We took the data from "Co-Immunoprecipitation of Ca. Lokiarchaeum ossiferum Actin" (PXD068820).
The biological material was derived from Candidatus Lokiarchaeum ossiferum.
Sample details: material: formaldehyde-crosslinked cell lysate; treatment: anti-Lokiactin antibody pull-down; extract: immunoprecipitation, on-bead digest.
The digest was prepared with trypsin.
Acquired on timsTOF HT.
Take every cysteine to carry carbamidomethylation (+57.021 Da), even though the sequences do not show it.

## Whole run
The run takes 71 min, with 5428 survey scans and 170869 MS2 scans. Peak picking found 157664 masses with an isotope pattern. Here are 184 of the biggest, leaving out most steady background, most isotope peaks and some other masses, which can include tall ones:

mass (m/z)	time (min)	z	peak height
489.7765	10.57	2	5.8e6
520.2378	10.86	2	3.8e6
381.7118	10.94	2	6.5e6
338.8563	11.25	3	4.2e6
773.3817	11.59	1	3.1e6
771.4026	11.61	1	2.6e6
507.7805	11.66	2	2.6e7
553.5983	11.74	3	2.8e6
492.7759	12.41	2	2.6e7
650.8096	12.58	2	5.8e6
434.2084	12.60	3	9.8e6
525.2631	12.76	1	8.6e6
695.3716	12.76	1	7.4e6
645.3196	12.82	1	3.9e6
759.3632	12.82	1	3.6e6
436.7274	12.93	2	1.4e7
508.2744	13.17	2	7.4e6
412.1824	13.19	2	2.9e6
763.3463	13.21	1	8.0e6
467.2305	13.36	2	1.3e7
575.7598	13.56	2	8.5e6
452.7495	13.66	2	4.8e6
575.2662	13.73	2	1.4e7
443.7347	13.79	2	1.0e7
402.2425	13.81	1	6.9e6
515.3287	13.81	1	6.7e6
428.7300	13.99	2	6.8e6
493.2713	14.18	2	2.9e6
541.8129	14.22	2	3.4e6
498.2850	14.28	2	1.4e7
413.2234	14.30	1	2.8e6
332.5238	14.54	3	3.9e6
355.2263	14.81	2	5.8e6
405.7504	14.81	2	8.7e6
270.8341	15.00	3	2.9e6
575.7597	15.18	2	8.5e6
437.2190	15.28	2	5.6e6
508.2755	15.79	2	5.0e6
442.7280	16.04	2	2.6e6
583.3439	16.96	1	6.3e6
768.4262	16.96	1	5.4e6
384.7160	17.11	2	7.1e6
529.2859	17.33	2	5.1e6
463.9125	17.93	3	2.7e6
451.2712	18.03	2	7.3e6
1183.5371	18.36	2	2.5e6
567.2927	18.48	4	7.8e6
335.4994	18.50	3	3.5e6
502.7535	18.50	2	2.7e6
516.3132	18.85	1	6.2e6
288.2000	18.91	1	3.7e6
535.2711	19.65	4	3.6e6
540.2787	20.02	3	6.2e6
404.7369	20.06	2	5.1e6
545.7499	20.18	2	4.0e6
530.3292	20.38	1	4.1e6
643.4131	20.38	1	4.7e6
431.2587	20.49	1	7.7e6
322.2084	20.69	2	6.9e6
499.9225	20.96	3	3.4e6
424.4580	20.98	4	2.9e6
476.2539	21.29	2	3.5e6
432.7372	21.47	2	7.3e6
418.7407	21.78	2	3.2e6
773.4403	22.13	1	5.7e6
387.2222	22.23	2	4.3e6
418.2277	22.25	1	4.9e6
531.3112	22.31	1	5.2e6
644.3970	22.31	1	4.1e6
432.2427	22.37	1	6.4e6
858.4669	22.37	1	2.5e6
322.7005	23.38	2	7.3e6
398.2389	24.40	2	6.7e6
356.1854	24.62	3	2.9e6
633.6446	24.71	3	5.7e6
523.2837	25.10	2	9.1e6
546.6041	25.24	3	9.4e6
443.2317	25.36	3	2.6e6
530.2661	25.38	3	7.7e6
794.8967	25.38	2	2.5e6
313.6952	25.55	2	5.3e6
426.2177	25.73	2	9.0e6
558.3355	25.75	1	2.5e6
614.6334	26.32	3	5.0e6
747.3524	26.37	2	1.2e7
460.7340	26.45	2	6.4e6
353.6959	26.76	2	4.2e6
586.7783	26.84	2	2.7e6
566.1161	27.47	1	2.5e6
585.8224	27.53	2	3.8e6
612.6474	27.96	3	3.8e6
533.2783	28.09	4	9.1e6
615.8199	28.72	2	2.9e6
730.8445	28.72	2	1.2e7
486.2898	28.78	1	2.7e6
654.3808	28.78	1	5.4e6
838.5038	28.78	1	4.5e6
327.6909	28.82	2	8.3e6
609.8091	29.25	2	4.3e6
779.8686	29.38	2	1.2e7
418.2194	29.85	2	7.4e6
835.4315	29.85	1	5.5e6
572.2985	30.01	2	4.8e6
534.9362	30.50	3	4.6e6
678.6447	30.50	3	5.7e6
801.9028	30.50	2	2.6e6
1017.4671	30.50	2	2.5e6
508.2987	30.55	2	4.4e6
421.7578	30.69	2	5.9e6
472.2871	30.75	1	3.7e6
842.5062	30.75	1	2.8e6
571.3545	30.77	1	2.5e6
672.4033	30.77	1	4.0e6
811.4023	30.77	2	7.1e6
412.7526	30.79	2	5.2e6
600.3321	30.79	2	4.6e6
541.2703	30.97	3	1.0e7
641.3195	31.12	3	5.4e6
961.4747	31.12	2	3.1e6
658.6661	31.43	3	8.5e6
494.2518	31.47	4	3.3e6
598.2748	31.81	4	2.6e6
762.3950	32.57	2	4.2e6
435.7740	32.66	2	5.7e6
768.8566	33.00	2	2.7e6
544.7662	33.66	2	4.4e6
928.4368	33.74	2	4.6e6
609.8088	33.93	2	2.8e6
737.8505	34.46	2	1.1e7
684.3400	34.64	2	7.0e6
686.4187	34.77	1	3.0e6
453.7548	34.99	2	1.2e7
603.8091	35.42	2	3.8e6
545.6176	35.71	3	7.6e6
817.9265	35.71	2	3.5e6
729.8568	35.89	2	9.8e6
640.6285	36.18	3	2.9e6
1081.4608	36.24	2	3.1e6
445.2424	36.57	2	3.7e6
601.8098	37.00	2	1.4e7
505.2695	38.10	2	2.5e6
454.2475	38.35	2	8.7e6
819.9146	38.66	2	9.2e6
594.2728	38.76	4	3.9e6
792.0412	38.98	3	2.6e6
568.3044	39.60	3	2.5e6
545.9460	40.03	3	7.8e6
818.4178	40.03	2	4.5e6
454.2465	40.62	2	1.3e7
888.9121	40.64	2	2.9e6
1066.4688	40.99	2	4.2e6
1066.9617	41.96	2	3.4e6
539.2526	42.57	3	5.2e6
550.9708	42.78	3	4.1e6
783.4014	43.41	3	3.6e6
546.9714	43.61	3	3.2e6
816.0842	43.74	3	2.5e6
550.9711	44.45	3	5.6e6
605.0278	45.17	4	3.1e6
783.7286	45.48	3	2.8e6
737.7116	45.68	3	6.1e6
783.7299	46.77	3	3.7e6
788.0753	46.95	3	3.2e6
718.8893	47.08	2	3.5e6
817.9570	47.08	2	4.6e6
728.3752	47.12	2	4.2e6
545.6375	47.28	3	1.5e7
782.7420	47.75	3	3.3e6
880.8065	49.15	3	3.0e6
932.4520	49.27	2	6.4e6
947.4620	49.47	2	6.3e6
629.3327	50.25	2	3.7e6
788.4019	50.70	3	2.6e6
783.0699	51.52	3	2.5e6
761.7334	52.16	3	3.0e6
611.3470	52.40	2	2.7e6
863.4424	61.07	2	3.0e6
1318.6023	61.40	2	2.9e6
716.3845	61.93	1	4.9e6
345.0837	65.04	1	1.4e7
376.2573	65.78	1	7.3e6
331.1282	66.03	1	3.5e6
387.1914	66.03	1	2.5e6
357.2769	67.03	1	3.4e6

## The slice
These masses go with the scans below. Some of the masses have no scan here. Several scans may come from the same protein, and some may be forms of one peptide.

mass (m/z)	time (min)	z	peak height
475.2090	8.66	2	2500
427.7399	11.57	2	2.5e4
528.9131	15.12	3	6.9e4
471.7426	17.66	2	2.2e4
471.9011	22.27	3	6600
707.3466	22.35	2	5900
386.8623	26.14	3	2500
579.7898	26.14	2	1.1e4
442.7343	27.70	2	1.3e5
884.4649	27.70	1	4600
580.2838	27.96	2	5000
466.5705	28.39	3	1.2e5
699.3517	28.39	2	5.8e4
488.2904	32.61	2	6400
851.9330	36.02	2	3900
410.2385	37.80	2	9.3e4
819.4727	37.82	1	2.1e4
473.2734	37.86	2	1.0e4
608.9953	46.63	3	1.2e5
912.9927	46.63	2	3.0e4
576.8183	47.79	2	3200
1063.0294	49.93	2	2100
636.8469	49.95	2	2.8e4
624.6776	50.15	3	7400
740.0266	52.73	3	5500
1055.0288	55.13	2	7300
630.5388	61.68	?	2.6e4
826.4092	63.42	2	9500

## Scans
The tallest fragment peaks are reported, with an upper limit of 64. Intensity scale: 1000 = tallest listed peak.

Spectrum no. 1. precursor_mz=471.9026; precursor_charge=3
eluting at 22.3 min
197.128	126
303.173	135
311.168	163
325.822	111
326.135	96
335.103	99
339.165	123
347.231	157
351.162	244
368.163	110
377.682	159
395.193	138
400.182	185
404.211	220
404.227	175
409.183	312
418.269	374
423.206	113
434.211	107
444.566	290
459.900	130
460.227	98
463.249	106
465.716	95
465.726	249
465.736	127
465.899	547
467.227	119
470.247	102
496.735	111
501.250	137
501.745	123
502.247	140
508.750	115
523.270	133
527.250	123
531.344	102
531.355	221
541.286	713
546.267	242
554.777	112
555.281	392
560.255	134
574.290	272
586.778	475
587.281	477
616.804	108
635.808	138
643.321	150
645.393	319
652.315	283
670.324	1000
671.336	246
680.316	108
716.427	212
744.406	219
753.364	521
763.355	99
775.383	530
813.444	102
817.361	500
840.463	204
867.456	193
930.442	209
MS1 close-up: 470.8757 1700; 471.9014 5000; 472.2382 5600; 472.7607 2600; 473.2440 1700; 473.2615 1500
Fragment annotation: 303.173 -> y3+; 404.227 -> y4+; 541.286 -> y5+; 670.324 -> y6+; 817.361 -> y7+; 409.183 -> y7++; 930.442 -> y8+; 465.726 -> y8++; 501.250 -> y9++; 586.778 -> y11++; 643.321 -> y12++; 523.270 -> y5-H2O+; 652.315 -> y6-H2O+; 753.364 -> y7-CH4SO+; 400.182 -> y7-H2O++; 554.777 -> y11-CH4SO++; 467.227 -> b5-NH3+; 496.735 -> b9-H2O++; 465.899 -> precursor-H2O+++; 587.281 -> y11++ isotope
Proposed peptide: QIGNAIM[Oxidation]EHTGAR
Certainty: 0.99

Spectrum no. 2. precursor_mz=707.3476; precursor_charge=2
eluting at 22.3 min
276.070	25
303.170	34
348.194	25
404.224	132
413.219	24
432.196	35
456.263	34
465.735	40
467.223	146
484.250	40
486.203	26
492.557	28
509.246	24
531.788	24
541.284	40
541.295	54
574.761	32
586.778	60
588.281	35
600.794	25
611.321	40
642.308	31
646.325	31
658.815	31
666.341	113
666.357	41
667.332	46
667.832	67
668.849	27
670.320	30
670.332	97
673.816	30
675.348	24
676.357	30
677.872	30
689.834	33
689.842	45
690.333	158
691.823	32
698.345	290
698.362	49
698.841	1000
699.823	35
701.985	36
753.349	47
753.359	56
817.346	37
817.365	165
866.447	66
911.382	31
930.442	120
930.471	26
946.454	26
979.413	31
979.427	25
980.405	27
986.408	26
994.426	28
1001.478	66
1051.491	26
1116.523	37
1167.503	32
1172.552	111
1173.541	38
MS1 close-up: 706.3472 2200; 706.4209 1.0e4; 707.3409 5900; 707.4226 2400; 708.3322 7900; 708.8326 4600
Same neutral mass as scan 1, at another charge and at about the same time. Recurring here: that scan's y4+, y5+, y6+, y7+, y8+, y8++ and y11++.
Fragment annotation: 404.224 -> y4+; 541.284 -> y5+; 670.332 -> y6+; 817.365 -> y7+; 930.442 -> y8+; 465.735 -> y8++; 1001.478 -> y9+; 1172.552 -> y11+; 586.778 -> y11++; 413.219 -> b4+; 484.250 -> b5+; 753.359 -> y7-CH4SO+; 866.447 -> y8-CH4SO+; 467.223 -> b5-NH3+; 675.348 -> precursor-CH4SO++; 698.345 -> precursor-H2O++; 698.841 -> precursor-NH3++
Proposed peptide: QIGNAIM[Oxidation]EHTGAR
Certainty: 0.99

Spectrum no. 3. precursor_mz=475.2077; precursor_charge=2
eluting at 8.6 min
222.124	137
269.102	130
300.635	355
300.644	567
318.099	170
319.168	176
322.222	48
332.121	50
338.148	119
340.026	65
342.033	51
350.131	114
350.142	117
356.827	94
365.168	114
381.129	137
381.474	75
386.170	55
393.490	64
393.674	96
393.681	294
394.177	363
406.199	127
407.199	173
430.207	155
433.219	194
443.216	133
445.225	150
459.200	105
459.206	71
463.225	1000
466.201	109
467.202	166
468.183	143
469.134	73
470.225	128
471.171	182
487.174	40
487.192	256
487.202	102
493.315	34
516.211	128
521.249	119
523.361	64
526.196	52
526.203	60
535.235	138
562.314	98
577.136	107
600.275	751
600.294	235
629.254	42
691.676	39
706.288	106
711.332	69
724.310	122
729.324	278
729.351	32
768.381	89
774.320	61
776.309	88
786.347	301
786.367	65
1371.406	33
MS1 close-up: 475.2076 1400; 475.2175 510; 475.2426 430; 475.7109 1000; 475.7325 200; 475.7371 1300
Fragment annotation: 319.168 -> y3+; 406.199 -> y4+; 463.225 -> y5+; 600.294 -> y6+; 300.644 -> y6++; 729.324 -> y7+; 365.168 -> y7++; 786.347 -> y8+; 393.681 -> y8++; 350.131 -> b3+; 487.192 -> b4+; 332.121 -> b3-H2O+; 526.203 -> b5-H2O+; 459.200 -> a4+; 466.201 -> precursor-H2O++
Proposed peptide: YGQ[Deamidated]HGSGSR
Certainty: 0.99

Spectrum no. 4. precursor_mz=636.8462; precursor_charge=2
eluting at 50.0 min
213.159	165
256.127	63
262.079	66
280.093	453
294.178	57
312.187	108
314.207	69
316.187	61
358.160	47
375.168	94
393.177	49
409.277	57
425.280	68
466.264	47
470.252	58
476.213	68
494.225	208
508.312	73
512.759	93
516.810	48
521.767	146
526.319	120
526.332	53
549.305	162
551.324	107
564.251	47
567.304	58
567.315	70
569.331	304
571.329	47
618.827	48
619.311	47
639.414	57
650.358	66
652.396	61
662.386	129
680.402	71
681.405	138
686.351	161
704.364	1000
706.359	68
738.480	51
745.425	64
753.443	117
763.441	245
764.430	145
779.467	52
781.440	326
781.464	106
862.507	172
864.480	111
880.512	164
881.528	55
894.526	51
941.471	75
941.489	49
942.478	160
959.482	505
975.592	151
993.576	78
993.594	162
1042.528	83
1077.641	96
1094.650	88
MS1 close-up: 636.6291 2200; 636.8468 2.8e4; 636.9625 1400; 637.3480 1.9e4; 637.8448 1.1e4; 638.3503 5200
Fragment annotation: 280.093 -> y2+; 393.177 -> y3+; 494.225 -> y4+; 959.482 -> y9+; 213.159 -> b2+; 314.207 -> b3+; 779.467 -> b8+; 880.512 -> b9+; 993.594 -> b10+; 1094.650 -> b11+; 375.168 -> y3-H2O+; 476.213 -> y4-H2O+; 941.471 -> y9-H2O+; 1042.528 -> y10-H2O+; 862.507 -> b9-H2O+; 975.592 -> b10-H2O+; 256.127 -> TPG internal; 316.187 -> TLT internal; 466.264 -> PTPGL internal; 567.315 -> PTPGLT internal
Proposed peptide: LVTPTPGLTLTC
Certainty: 0.98

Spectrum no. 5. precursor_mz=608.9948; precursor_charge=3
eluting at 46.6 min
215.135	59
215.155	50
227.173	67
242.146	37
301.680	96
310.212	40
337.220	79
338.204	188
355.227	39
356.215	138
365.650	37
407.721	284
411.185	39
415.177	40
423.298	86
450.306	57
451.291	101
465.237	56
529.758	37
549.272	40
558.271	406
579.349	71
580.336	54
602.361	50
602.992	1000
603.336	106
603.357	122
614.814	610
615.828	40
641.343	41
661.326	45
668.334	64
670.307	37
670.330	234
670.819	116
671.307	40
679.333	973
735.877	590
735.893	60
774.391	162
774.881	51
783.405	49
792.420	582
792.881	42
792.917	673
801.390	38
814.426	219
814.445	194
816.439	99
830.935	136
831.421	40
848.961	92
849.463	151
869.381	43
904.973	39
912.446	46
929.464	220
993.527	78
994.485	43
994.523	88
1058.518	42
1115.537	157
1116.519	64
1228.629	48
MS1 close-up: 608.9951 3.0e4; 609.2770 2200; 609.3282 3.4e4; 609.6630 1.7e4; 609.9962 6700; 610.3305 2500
Fragment annotation: 602.361 -> y5+; 301.680 -> y5++; 814.445 -> y7+; 407.721 -> y7++; 929.464 -> y8+; 465.237 -> y8++; 1058.518 -> y9+; 529.758 -> y9++; 1115.537 -> y10+; 558.271 -> y10++; 1228.629 -> y11+; 614.814 -> y11++; 679.333 -> y12++; 735.877 -> y13++; 792.420 -> y14++; 848.961 -> y15++; 242.146 -> b2+; 355.227 -> b3+; 783.405 -> b14++; 912.446 -> y8-NH3+; 549.272 -> y10-H2O++; 670.330 -> y12-H2O++; 670.819 -> y12-NH3++; 337.220 -> b3-H2O+; 338.204 -> b3-NH3+; 450.306 -> b4-H2O+; 451.291 -> b4-NH3+; 579.349 -> b5-H2O+; 580.336 -> b5-NH3+; 993.527 -> b9-H2O+; 994.523 -> b9-NH3+; 774.391 -> b14-H2O++; 774.881 -> b14-NH3++; 830.935 -> b15-H2O++; 831.421 -> b15-NH3++; 602.992 -> precursor-H2O+++; 668.334 -> PDREGL internal; 792.917 -> y14++ isotope; 849.463 -> y15++ isotope
Proposed peptide: QLLIELGEDPDREGLK
Certainty: 0.99

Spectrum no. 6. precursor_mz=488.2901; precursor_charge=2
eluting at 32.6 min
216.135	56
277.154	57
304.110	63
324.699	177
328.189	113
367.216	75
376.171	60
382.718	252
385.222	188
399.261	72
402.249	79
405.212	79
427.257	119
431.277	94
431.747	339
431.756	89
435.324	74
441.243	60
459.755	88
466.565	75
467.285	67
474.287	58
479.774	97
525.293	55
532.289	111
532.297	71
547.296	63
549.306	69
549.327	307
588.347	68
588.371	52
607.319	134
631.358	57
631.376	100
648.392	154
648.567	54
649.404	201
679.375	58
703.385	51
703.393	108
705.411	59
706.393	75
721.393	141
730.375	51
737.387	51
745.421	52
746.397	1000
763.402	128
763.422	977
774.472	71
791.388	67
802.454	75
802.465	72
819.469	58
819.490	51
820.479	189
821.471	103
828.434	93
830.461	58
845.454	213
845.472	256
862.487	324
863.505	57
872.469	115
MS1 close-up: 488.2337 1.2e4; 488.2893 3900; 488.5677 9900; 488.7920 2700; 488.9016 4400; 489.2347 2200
Fragment annotation: 549.327 -> y4+; 648.392 -> y5+; 324.699 -> y5++; 763.422 -> y6+; 862.487 -> y7+; 431.747 -> y7++; 328.189 -> b3+; 427.257 -> b4+; 532.297 -> y4-NH3+; 631.376 -> y5-NH3+; 745.421 -> y6-H2O+; 746.397 -> y6-NH3+; 845.454 -> y7-NH3+; 399.261 -> a4+; 479.774 -> precursor-NH3++
Proposed peptide: IVDVFARR
Certainty: 0.60

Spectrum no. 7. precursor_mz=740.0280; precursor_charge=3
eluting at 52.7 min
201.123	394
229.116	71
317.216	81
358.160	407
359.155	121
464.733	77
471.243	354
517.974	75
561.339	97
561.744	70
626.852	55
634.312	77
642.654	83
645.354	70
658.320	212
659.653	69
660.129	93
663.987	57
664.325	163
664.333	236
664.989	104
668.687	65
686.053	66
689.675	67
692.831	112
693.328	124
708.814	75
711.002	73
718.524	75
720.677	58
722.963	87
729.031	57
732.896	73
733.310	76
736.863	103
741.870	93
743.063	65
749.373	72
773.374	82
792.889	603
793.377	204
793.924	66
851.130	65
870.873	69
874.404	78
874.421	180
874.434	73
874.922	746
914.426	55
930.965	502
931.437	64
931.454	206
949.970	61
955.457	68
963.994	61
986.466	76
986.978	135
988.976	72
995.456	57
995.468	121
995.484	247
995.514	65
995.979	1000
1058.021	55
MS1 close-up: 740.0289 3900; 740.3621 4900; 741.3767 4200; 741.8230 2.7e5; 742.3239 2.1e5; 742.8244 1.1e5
Fragment annotation: 317.216 -> y3+; 561.339 -> y5+; 692.831 -> y11++; 749.373 -> y12++; 792.889 -> y13++; 874.421 -> y14++; 930.965 -> y15++; 995.484 -> y16++; 229.116 -> b2+; 358.160 -> b3+; 471.243 -> b4+; 634.312 -> b5+; 986.466 -> y16-H2O++; 986.978 -> y16-NH3++; 201.123 -> a2+; 693.328 -> y11++ isotope
Proposed peptide: DIELYSLCEHHM[Oxidation]LPFIGK
Certainty: 0.90

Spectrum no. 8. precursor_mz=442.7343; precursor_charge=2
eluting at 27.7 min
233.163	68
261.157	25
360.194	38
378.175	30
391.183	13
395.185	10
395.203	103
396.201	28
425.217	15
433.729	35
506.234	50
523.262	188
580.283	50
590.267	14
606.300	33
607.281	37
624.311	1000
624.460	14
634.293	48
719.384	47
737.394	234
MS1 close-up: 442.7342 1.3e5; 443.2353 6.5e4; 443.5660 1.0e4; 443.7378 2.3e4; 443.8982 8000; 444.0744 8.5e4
Fragment annotation: 395.203 -> y3+; 523.262 -> y4+; 624.311 -> y5+; 737.394 -> y6+; 261.157 -> b2+; 378.175 -> y3-NH3+; 506.234 -> y4-NH3+; 606.300 -> y5-H2O+; 607.281 -> y5-NH3+; 719.384 -> y6-H2O+; 360.194 -> y6-H2O++; 233.163 -> a2+; 433.729 -> precursor-H2O++
Proposed peptide: FLTQGYR
Certainty: 0.99

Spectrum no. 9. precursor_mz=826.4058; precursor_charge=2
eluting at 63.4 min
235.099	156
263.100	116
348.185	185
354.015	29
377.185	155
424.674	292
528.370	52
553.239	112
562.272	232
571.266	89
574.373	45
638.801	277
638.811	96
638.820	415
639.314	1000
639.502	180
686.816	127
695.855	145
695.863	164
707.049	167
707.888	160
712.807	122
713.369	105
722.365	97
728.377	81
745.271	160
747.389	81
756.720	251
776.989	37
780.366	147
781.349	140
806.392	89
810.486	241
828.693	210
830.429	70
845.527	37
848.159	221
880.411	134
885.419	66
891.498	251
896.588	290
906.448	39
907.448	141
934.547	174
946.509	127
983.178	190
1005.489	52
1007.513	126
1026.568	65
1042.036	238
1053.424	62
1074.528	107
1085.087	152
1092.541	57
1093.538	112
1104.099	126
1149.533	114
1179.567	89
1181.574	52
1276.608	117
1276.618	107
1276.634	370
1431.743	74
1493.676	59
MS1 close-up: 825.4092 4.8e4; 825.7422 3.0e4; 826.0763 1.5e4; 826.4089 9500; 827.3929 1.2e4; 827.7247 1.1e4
Fragment annotation: 906.448 -> y7+; 1005.489 -> y8+; 1092.541 -> y9+; 1179.567 -> y10+; 1276.618 -> y11+; 638.811 -> y11++; 263.100 -> b2+; 1074.528 -> y9-H2O+
Proposed peptide: DFLPSSVTFSW[Trp->Kynurenin]SFK
Certainty: 0.35

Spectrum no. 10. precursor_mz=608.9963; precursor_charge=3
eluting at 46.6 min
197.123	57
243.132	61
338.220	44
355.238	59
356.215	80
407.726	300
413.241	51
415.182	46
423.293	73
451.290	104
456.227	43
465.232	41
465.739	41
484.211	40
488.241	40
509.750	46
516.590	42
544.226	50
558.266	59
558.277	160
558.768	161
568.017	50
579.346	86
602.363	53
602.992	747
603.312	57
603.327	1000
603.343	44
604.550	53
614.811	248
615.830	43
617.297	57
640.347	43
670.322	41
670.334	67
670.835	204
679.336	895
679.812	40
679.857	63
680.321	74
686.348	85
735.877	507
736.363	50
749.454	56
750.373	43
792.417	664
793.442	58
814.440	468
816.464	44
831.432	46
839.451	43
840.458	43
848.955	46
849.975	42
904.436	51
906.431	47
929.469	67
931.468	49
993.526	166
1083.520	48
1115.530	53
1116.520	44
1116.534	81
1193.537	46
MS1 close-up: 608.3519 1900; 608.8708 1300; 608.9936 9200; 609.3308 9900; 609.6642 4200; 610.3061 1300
Same precursor as scan 5 and at about the same time. Shared peaks include that scan's y8++, y10+, y10++, y11++, y12++, y13++, y14++ and y15++.
Fragment annotation: 602.363 -> y5+; 814.440 -> y7+; 407.726 -> y7++; 929.469 -> y8+; 465.232 -> y8++; 1115.530 -> y10+; 558.266 -> y10++; 614.811 -> y11++; 679.336 -> y12++; 735.877 -> y13++; 792.417 -> y14++; 848.955 -> y15++; 355.238 -> b3+; 456.227 -> y8-H2O++; 670.322 -> y12-H2O++; 840.458 -> y15-NH3++; 451.290 -> b4-NH3+; 579.346 -> b5-H2O+; 749.454 -> b7-H2O+; 993.526 -> b9-H2O+; 831.432 -> b15-NH3++; 602.992 -> precursor-H2O+++; 603.327 -> precursor-NH3+++; 243.132 -> IE internal; 356.215 -> LIE internal; 413.241 -> IELG internal; 415.182 -> LGED internal; 484.211 -> DPDR internal
Proposed peptide: QLLIELGEDPDREGLK
Certainty: 0.99

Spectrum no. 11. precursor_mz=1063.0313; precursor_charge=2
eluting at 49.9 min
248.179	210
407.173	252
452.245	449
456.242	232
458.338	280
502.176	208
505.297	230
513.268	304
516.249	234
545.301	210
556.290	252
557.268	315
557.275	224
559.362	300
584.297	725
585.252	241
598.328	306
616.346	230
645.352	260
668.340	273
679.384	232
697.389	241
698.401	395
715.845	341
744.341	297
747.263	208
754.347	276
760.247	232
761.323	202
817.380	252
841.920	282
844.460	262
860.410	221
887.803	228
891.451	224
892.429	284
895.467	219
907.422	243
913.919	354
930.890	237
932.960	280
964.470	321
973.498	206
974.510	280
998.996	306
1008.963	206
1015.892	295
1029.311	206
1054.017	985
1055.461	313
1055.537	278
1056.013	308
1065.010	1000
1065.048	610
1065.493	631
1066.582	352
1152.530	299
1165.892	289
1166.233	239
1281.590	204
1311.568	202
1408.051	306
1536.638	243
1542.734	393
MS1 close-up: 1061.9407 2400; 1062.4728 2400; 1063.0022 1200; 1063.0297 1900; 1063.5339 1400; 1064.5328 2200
Fragment annotation: 458.338 -> y4+; 1065.493 -> y9+; 1152.530 -> y10+; 1281.590 -> y11+; 892.429 -> y16++; 456.242 -> b4+; 513.268 -> b5+; 584.297 -> b6+; 697.389 -> b7+; 844.460 -> b8+; 973.498 -> b9+; 679.384 -> b7-H2O+; 1054.017 -> precursor-H2O++
Proposed peptide: EVINGALFESESDEM[Oxidation]IVVK
Certainty: 0.98

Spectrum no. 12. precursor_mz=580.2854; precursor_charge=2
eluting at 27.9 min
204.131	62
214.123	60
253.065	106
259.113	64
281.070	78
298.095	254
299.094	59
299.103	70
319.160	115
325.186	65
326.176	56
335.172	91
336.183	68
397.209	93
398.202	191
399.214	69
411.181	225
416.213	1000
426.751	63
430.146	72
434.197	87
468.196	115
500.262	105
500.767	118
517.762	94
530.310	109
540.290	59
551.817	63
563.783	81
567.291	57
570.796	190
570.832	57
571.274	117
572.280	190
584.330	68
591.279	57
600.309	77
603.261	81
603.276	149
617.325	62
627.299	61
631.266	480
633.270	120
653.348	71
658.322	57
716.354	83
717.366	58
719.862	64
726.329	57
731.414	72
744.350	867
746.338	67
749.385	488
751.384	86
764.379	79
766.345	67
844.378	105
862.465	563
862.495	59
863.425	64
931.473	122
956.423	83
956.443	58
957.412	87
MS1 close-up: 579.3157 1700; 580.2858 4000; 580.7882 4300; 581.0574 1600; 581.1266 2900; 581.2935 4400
Fragment annotation: 204.131 -> y2+; 319.160 -> y3+; 416.213 -> y4+; 749.385 -> y7+; 862.465 -> y8+; 500.262 -> y9++; 298.095 -> b2+; 411.181 -> b3+; 468.196 -> b4+; 631.266 -> b5+; 744.350 -> b6+; 956.423 -> b8+; 398.202 -> y4-H2O+; 726.329 -> b6-H2O+; 716.354 -> a6+; 571.274 -> precursor-H2O++; 500.767 -> y9++ isotope
Proposed peptide: CHLGYIPN[Deamidated]GK
Certainty: 0.98

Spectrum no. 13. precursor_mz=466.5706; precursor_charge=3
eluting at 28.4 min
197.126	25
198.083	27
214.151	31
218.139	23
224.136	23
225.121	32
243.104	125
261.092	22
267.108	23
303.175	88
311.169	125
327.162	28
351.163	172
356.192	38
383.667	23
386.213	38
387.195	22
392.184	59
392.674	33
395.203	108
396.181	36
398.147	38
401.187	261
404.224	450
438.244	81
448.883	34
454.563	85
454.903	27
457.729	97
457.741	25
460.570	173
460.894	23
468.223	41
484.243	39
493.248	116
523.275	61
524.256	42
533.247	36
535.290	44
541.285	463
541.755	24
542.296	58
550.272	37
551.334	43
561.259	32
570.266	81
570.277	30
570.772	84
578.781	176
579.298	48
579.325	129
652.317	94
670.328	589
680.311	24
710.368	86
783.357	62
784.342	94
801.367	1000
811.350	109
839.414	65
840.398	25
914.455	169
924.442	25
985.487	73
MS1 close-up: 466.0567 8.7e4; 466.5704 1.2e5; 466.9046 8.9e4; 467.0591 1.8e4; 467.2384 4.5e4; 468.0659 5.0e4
Against scan 2, the neutral mass is about 15.99 Da lighter. Recurring here: that scan's y4+, y5+ and y6+. Moved by the same mass, divided by the ion's charge: that scan's y7+ to 801.367, y8+ to 914.455, y8++ to 457.729, y9+ to 985.487, y11++ to 578.781.
Fragment annotation: 303.175 -> y3+; 404.224 -> y4+; 541.285 -> y5+; 670.328 -> y6+; 801.367 -> y7+; 401.187 -> y7++; 914.455 -> y8+; 457.729 -> y8++; 985.487 -> y9+; 493.248 -> y9++; 550.272 -> y10++; 578.781 -> y11++; 386.213 -> y4-H2O+; 387.195 -> y4-NH3+; 523.275 -> y5-H2O+; 524.256 -> y5-NH3+; 652.317 -> y6-H2O+; 783.357 -> y7-H2O+; 784.342 -> y7-NH3+; 392.184 -> y7-H2O++; 392.674 -> y7-NH3++; 541.755 -> y10-NH3++; 570.266 -> y11-NH3++; 224.136 -> b2-H2O+; 225.121 -> b2-NH3+; 395.203 -> b4-H2O+; 579.325 -> b6-H2O+; 710.368 -> b7-H2O+; 839.414 -> b8-H2O+; 840.398 -> b8-NH3+; 460.570 -> precursor-H2O+++; 460.894 -> precursor-NH3+++; 261.092 -> ME internal; 267.108 -> EH internal; 356.192 -> IGNA internal; 398.147 -> MEH internal; 570.772 -> y11-NH3++ isotope
Proposed peptide: QIGNAIMEHTGAR
Certainty: 0.99

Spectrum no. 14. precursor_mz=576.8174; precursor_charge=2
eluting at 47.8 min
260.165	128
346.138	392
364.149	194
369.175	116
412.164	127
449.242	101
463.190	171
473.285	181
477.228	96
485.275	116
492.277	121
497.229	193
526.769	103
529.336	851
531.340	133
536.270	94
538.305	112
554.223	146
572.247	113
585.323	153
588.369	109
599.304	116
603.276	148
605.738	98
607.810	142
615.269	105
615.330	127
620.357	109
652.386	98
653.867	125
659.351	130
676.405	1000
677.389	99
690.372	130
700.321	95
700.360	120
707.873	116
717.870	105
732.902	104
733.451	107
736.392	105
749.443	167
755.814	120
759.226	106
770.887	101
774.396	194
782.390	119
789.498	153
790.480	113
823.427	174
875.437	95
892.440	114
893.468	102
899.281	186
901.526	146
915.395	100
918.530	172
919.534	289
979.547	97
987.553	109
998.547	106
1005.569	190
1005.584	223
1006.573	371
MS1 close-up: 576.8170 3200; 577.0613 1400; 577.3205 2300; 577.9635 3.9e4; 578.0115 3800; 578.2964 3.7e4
Fragment annotation: 529.336 -> y5+; 676.405 -> y6+; 789.498 -> y7+; 918.530 -> y8+; 1005.569 -> y9+; 364.149 -> b3+; 477.228 -> b4+; 987.553 -> y9-H2O+; 346.138 -> b3-H2O+; 875.437 -> b8-H2O+; 449.242 -> a4+
Proposed peptide: FSEIFPTAIK
Certainty: 0.99

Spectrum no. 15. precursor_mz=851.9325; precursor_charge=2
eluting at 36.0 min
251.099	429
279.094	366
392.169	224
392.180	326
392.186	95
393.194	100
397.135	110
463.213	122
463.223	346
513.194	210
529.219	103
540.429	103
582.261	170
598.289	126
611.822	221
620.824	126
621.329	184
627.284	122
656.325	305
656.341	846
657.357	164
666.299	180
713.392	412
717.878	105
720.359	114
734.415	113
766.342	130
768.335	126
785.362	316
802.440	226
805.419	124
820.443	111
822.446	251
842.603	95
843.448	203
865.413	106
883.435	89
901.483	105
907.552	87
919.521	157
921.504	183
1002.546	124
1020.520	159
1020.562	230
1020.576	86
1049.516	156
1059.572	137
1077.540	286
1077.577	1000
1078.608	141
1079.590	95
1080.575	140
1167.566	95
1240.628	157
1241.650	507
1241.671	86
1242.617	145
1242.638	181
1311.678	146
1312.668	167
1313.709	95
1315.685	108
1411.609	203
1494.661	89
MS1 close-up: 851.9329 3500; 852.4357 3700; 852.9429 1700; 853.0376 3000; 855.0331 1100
Fragment annotation: 820.443 -> y7+; 919.521 -> y8+; 1020.562 -> y9+; 1077.577 -> y10+; 1240.628 -> y11+; 620.824 -> y11++; 1311.678 -> y12+; 656.341 -> y12++; 279.094 -> b2+; 392.180 -> b3+; 463.223 -> b4+; 883.435 -> b8+; 802.440 -> y7-H2O+; 901.483 -> y8-H2O+; 1002.546 -> y9-H2O+; 1059.572 -> y10-H2O+; 611.822 -> y11-H2O++; 766.342 -> b7-H2O+; 865.413 -> b8-H2O+; 251.099 -> a2+; 621.329 -> y11++ isotope
Proposed peptide: DYIAYGTVSEESLKK
Certainty: 0.99

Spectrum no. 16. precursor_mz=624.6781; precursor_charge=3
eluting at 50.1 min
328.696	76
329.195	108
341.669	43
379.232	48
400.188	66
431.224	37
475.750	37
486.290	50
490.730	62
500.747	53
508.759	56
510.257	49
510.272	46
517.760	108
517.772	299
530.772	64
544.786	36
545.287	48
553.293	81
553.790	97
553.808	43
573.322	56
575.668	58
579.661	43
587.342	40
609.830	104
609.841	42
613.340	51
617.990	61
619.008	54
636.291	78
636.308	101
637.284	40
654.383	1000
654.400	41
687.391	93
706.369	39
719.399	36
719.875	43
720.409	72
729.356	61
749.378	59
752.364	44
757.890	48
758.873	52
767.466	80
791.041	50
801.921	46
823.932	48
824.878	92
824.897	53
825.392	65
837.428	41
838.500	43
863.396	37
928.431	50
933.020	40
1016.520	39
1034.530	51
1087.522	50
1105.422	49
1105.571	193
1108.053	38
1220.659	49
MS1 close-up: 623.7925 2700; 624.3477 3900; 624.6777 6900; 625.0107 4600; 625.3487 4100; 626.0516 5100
Fragment annotation: nothing assigned
Proposed peptide: unidentified

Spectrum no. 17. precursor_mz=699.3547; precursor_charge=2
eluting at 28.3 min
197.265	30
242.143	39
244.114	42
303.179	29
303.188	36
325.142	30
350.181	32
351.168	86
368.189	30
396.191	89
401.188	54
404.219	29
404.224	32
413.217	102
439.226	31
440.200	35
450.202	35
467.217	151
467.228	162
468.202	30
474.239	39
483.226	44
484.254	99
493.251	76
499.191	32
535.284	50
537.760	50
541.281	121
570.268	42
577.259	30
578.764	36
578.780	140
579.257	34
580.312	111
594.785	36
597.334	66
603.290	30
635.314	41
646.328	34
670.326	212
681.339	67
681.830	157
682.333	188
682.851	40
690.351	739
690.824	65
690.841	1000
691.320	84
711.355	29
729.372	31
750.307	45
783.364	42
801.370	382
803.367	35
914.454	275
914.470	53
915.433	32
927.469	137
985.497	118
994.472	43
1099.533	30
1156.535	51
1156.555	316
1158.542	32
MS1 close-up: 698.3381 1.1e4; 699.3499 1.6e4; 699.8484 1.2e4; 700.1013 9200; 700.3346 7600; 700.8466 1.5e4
The same neutral mass as scan 13, at another charge and at about the same time. Recurring here: scan 13's y5+, y6+, y7+, y7++, y8+, y9+, y9++ and y11++.
Fragment annotation: 303.179 -> y3+; 404.224 -> y4+; 541.281 -> y5+; 670.326 -> y6+; 801.370 -> y7+; 401.188 -> y7++; 914.454 -> y8+; 985.497 -> y9+; 493.251 -> y9++; 1099.533 -> y10+; 1156.555 -> y11+; 578.780 -> y11++; 635.314 -> y12++; 413.217 -> b4+; 484.254 -> b5+; 597.334 -> b6+; 994.472 -> b9+; 783.364 -> y7-H2O+; 570.268 -> y11-NH3++; 396.191 -> b4-NH3+; 467.228 -> b5-NH3+; 580.312 -> b6-NH3+; 711.355 -> b7-NH3+; 603.290 -> b12-H2O++; 690.351 -> precursor-H2O++; 690.841 -> precursor-NH3++
Proposed peptide: QIGNAIMEHTGAR
Certainty: 0.99

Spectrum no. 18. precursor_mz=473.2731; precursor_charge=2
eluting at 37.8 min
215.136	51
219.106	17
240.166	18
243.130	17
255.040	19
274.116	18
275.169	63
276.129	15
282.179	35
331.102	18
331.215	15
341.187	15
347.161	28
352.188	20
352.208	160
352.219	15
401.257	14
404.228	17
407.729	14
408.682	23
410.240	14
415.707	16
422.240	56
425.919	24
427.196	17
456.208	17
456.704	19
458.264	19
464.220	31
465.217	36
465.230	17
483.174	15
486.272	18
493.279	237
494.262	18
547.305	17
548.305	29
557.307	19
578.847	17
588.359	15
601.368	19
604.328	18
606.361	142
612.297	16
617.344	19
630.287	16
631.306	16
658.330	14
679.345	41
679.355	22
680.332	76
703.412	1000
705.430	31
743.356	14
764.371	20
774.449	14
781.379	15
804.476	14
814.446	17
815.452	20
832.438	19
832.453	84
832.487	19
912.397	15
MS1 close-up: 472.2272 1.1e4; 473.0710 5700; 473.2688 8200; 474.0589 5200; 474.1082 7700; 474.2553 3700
Fragment annotation: 275.169 -> y3+; 422.240 -> y4+; 493.279 -> y5+; 606.361 -> y6+; 703.412 -> y7+; 352.208 -> y7++; 832.453 -> y8+; 243.130 -> b2+; 404.228 -> y4-H2O+; 814.446 -> y8-H2O+; 407.729 -> y8-H2O++; 215.136 -> a2+; 282.179 -> PIA internal; 486.272 -> PIAFG internal; 557.307 -> PIAFGA internal
Proposed peptide: IEPIAFGAK
Certainty: 0.99

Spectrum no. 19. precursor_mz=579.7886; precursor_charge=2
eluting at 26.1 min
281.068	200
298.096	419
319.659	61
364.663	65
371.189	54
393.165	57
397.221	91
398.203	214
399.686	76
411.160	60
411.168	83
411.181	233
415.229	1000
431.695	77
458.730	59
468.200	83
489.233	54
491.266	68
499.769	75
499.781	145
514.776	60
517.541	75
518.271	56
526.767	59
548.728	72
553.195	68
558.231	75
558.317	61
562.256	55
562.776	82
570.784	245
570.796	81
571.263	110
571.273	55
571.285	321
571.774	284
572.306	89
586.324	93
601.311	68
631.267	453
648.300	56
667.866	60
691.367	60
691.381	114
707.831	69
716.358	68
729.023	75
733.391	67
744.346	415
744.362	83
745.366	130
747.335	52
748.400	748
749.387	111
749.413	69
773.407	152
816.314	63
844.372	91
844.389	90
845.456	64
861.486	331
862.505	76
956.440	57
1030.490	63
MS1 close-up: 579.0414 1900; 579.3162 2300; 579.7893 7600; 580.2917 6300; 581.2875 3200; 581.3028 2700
Relative to scan 12, the neutral mass is about 0.99 Da lighter. Recurring here: scan 12's b2+, b3+, b4+, b5+ and b6+. Shifted by that mass, divided by the ion's charge: scan 12's y4+ to 415.229, y7+ to 748.400, y8+ to 861.486, y9++ to 499.769.
Fragment annotation: 415.229 -> y4+; 691.381 -> y6+; 748.400 -> y7+; 861.486 -> y8+; 499.769 -> y9++; 298.096 -> b2+; 411.181 -> b3+; 468.200 -> b4+; 631.267 -> b5+; 744.346 -> b6+; 397.221 -> y4-H2O+; 398.203 -> y4-NH3+; 491.266 -> y9-NH3++; 393.165 -> b3-H2O+; 716.358 -> a6+; 570.784 -> precursor-H2O++; 571.273 -> precursor-NH3++
Proposed peptide: CHLGYIPNGK
Certainty: 0.99

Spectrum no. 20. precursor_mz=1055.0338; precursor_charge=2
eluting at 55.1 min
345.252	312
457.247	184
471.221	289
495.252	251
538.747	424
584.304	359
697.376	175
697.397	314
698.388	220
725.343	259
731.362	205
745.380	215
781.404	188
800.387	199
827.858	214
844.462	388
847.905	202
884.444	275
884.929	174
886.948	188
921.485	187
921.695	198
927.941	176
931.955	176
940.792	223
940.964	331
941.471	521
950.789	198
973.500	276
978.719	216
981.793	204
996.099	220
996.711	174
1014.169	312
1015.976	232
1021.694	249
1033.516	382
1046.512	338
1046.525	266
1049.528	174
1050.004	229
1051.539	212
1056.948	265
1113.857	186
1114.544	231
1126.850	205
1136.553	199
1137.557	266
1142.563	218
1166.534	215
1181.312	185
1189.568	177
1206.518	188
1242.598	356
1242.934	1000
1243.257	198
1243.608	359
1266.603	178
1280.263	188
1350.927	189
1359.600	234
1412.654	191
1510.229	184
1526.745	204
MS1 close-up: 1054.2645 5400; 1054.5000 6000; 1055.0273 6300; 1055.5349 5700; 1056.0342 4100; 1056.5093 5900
Against scan 11, the neutral mass is about 16.00 Da lighter. Shared peaks include that scan's b6+, b7+, b8+ and b9+. Shifted by that mass, divided by the ion's charge: scan 11's y10+ to 1136.553, y16++ to 884.444.
Fragment annotation: 345.252 -> y3+; 1049.528 -> y9+; 1136.553 -> y10+; 1412.654 -> y12+; 884.444 -> y16++; 940.964 -> y17++; 584.304 -> b6+; 697.397 -> b7+; 844.462 -> b8+; 973.500 -> b9+; 1189.568 -> b11+; 931.955 -> y17-H2O++; 495.252 -> b5-H2O+; 1046.512 -> precursor-NH3++; 941.471 -> y17++ isotope; 1137.557 -> y10+ isotope
Proposed peptide: EVINGALFESESDEMIVVK
Certainty: 0.99

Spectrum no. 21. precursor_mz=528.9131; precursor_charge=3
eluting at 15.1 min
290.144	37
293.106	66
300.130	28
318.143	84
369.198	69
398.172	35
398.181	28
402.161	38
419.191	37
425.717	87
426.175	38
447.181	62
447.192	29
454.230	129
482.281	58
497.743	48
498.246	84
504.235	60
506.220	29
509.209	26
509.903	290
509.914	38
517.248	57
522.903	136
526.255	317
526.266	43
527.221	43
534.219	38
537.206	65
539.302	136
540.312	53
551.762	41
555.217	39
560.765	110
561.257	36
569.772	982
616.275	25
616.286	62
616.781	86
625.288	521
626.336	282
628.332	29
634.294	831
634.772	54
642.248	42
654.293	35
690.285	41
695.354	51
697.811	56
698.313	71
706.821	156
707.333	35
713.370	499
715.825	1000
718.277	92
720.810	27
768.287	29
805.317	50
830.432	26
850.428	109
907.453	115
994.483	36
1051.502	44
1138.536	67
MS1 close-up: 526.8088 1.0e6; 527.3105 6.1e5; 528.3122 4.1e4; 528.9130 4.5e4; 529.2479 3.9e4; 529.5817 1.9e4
Fragment annotation: 369.198 -> y3+; 482.281 -> y4+; 539.302 -> y5+; 626.336 -> y6+; 713.370 -> y7+; 850.428 -> y8+; 425.717 -> y8++; 907.453 -> y9+; 454.230 -> y9++; 994.483 -> y10+; 497.743 -> y10++; 1051.502 -> y11+; 526.255 -> y11++; 1138.536 -> y12+; 569.772 -> y12++; 634.294 -> y13++; 715.825 -> y14++; 509.903 -> y15+++; 318.143 -> b3+; 447.192 -> b4+; 534.219 -> b5+; 695.354 -> y7-H2O+; 517.248 -> y11-H2O++; 560.765 -> y12-H2O++; 561.257 -> y12-NH3++; 625.288 -> y13-H2O++; 706.821 -> y14-H2O++; 300.130 -> b3-H2O+; 419.191 -> a4+; 522.903 -> precursor-H2O+++
Proposed peptide: GPYESGSGHSSGLGHR
Certainty: 0.99

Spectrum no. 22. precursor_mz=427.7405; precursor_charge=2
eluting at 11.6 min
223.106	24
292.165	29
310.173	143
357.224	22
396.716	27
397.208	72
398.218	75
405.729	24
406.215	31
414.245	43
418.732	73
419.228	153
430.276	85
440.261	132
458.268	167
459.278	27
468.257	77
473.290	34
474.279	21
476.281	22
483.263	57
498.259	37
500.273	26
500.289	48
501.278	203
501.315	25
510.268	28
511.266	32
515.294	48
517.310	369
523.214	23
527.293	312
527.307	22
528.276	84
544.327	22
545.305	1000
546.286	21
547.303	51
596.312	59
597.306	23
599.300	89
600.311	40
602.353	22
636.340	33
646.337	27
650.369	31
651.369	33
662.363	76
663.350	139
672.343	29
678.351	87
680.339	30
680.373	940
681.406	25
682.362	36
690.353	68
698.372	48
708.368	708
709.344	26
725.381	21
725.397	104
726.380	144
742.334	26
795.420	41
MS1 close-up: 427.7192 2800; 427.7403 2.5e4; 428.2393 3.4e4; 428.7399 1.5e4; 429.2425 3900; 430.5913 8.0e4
Fragment annotation: 310.173 -> y2+; 397.208 -> y3+; 498.259 -> y4+; 599.300 -> y5+; 698.372 -> y6+; 357.224 -> b3+; 458.268 -> b4+; 545.305 -> b5+; 708.368 -> b6+; 292.165 -> y2-H2O+; 440.261 -> b4-H2O+; 527.293 -> b5-H2O+; 528.276 -> b5-NH3+; 690.353 -> b6-H2O+; 430.276 -> a4+; 517.310 -> a5+; 680.373 -> a6+; 418.732 -> precursor-H2O++; 419.228 -> precursor-NH3++
Proposed peptide: RVTTSYK
Certainty: 0.99

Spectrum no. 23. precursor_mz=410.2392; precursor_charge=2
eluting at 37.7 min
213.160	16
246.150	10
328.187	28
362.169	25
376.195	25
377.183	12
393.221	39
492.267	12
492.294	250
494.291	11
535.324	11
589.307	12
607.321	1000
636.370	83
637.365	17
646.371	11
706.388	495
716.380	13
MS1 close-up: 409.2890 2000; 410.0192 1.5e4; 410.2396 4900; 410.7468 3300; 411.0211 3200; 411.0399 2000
Fragment annotation: 393.221 -> y3+; 492.294 -> y4+; 607.321 -> y5+; 706.388 -> y6+; 213.160 -> b2+; 328.187 -> b3+; 376.195 -> y3-NH3+; 589.307 -> y5-H2O+; 362.169 -> DVF internal
Proposed peptide: IVDVFAR
Certainty: 0.95

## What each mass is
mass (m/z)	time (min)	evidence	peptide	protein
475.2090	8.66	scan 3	YGQ[Deamidated]HGSGSR	HRNR of Homo sapiens, a contaminant
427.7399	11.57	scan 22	RVTTSYK	folE
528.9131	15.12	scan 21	GPYESGSGHSSGLGHR	HRNR of Homo sapiens, a contaminant
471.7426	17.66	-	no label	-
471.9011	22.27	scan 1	QIGNAIM[Oxidation]EHTGAR	folE
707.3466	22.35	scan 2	QIGNAIM[Oxidation]EHTGAR	folE
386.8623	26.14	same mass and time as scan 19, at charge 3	CHLGYIPNGK	folE
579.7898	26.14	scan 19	CHLGYIPNGK	folE
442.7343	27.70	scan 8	FLTQGYR	folE
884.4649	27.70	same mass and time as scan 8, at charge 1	FLTQGYR	folE
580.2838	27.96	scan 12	CHLGYIPN[Deamidated]GK	folE
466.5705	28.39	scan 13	QIGNAIMEHTGAR	folE
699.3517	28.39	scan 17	QIGNAIMEHTGAR	folE
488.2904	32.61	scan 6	IVDVFARR (uncertain)	folE, if the peptide is right
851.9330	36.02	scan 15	DYIAYGTVSEESLKK	rpl30
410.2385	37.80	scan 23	IVDVFAR	folE
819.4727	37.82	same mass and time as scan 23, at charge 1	IVDVFAR	folE
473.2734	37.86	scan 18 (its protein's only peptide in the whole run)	IEPIAFGAK	Elongation factor 1-beta (A0ABY6HUP3) (rests on one peptide)
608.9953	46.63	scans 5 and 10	QLLIELGEDPDREGLK	folE
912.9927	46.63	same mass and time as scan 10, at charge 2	QLLIELGEDPDREGLK	folE
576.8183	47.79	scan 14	FSEIFPTAIK	Tubulin-like protein CetZ (A0ABY6HX27)
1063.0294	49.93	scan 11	EVINGALFESESDEM[Oxidation]IVVK	folE
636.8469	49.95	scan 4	LVTPTPGLTLTC	-
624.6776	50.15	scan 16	no label	-
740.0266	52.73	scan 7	DIELYSLCEHHM[Oxidation]LPFIGK	folE
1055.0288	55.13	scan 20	EVINGALFESESDEMIVVK	folE
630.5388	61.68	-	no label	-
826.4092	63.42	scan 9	DFLPSSVTFSW[Trp->Kynurenin]SFK (only a guess)	-

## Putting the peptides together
- Scans 1, 2, 5, 7, 8, 10, 11, 12, 13, 17, 19, 20, 22 and 23: 8 peptides of GTP cyclohydrolase 1 (folE, A0ABY6HWY0). These scans cover residues 7-22, 27-40, 45-91, 101-107 and 118-130 of its 180 residues. Scan 6 may belong here too.
- Scans 3 and 21: 2 peptides of Hornerin (HRNR, Q86YZ3, Homo sapiens), a common contaminant. These scans cover residues 283-291 and 1038-1053 of its 2850 residues.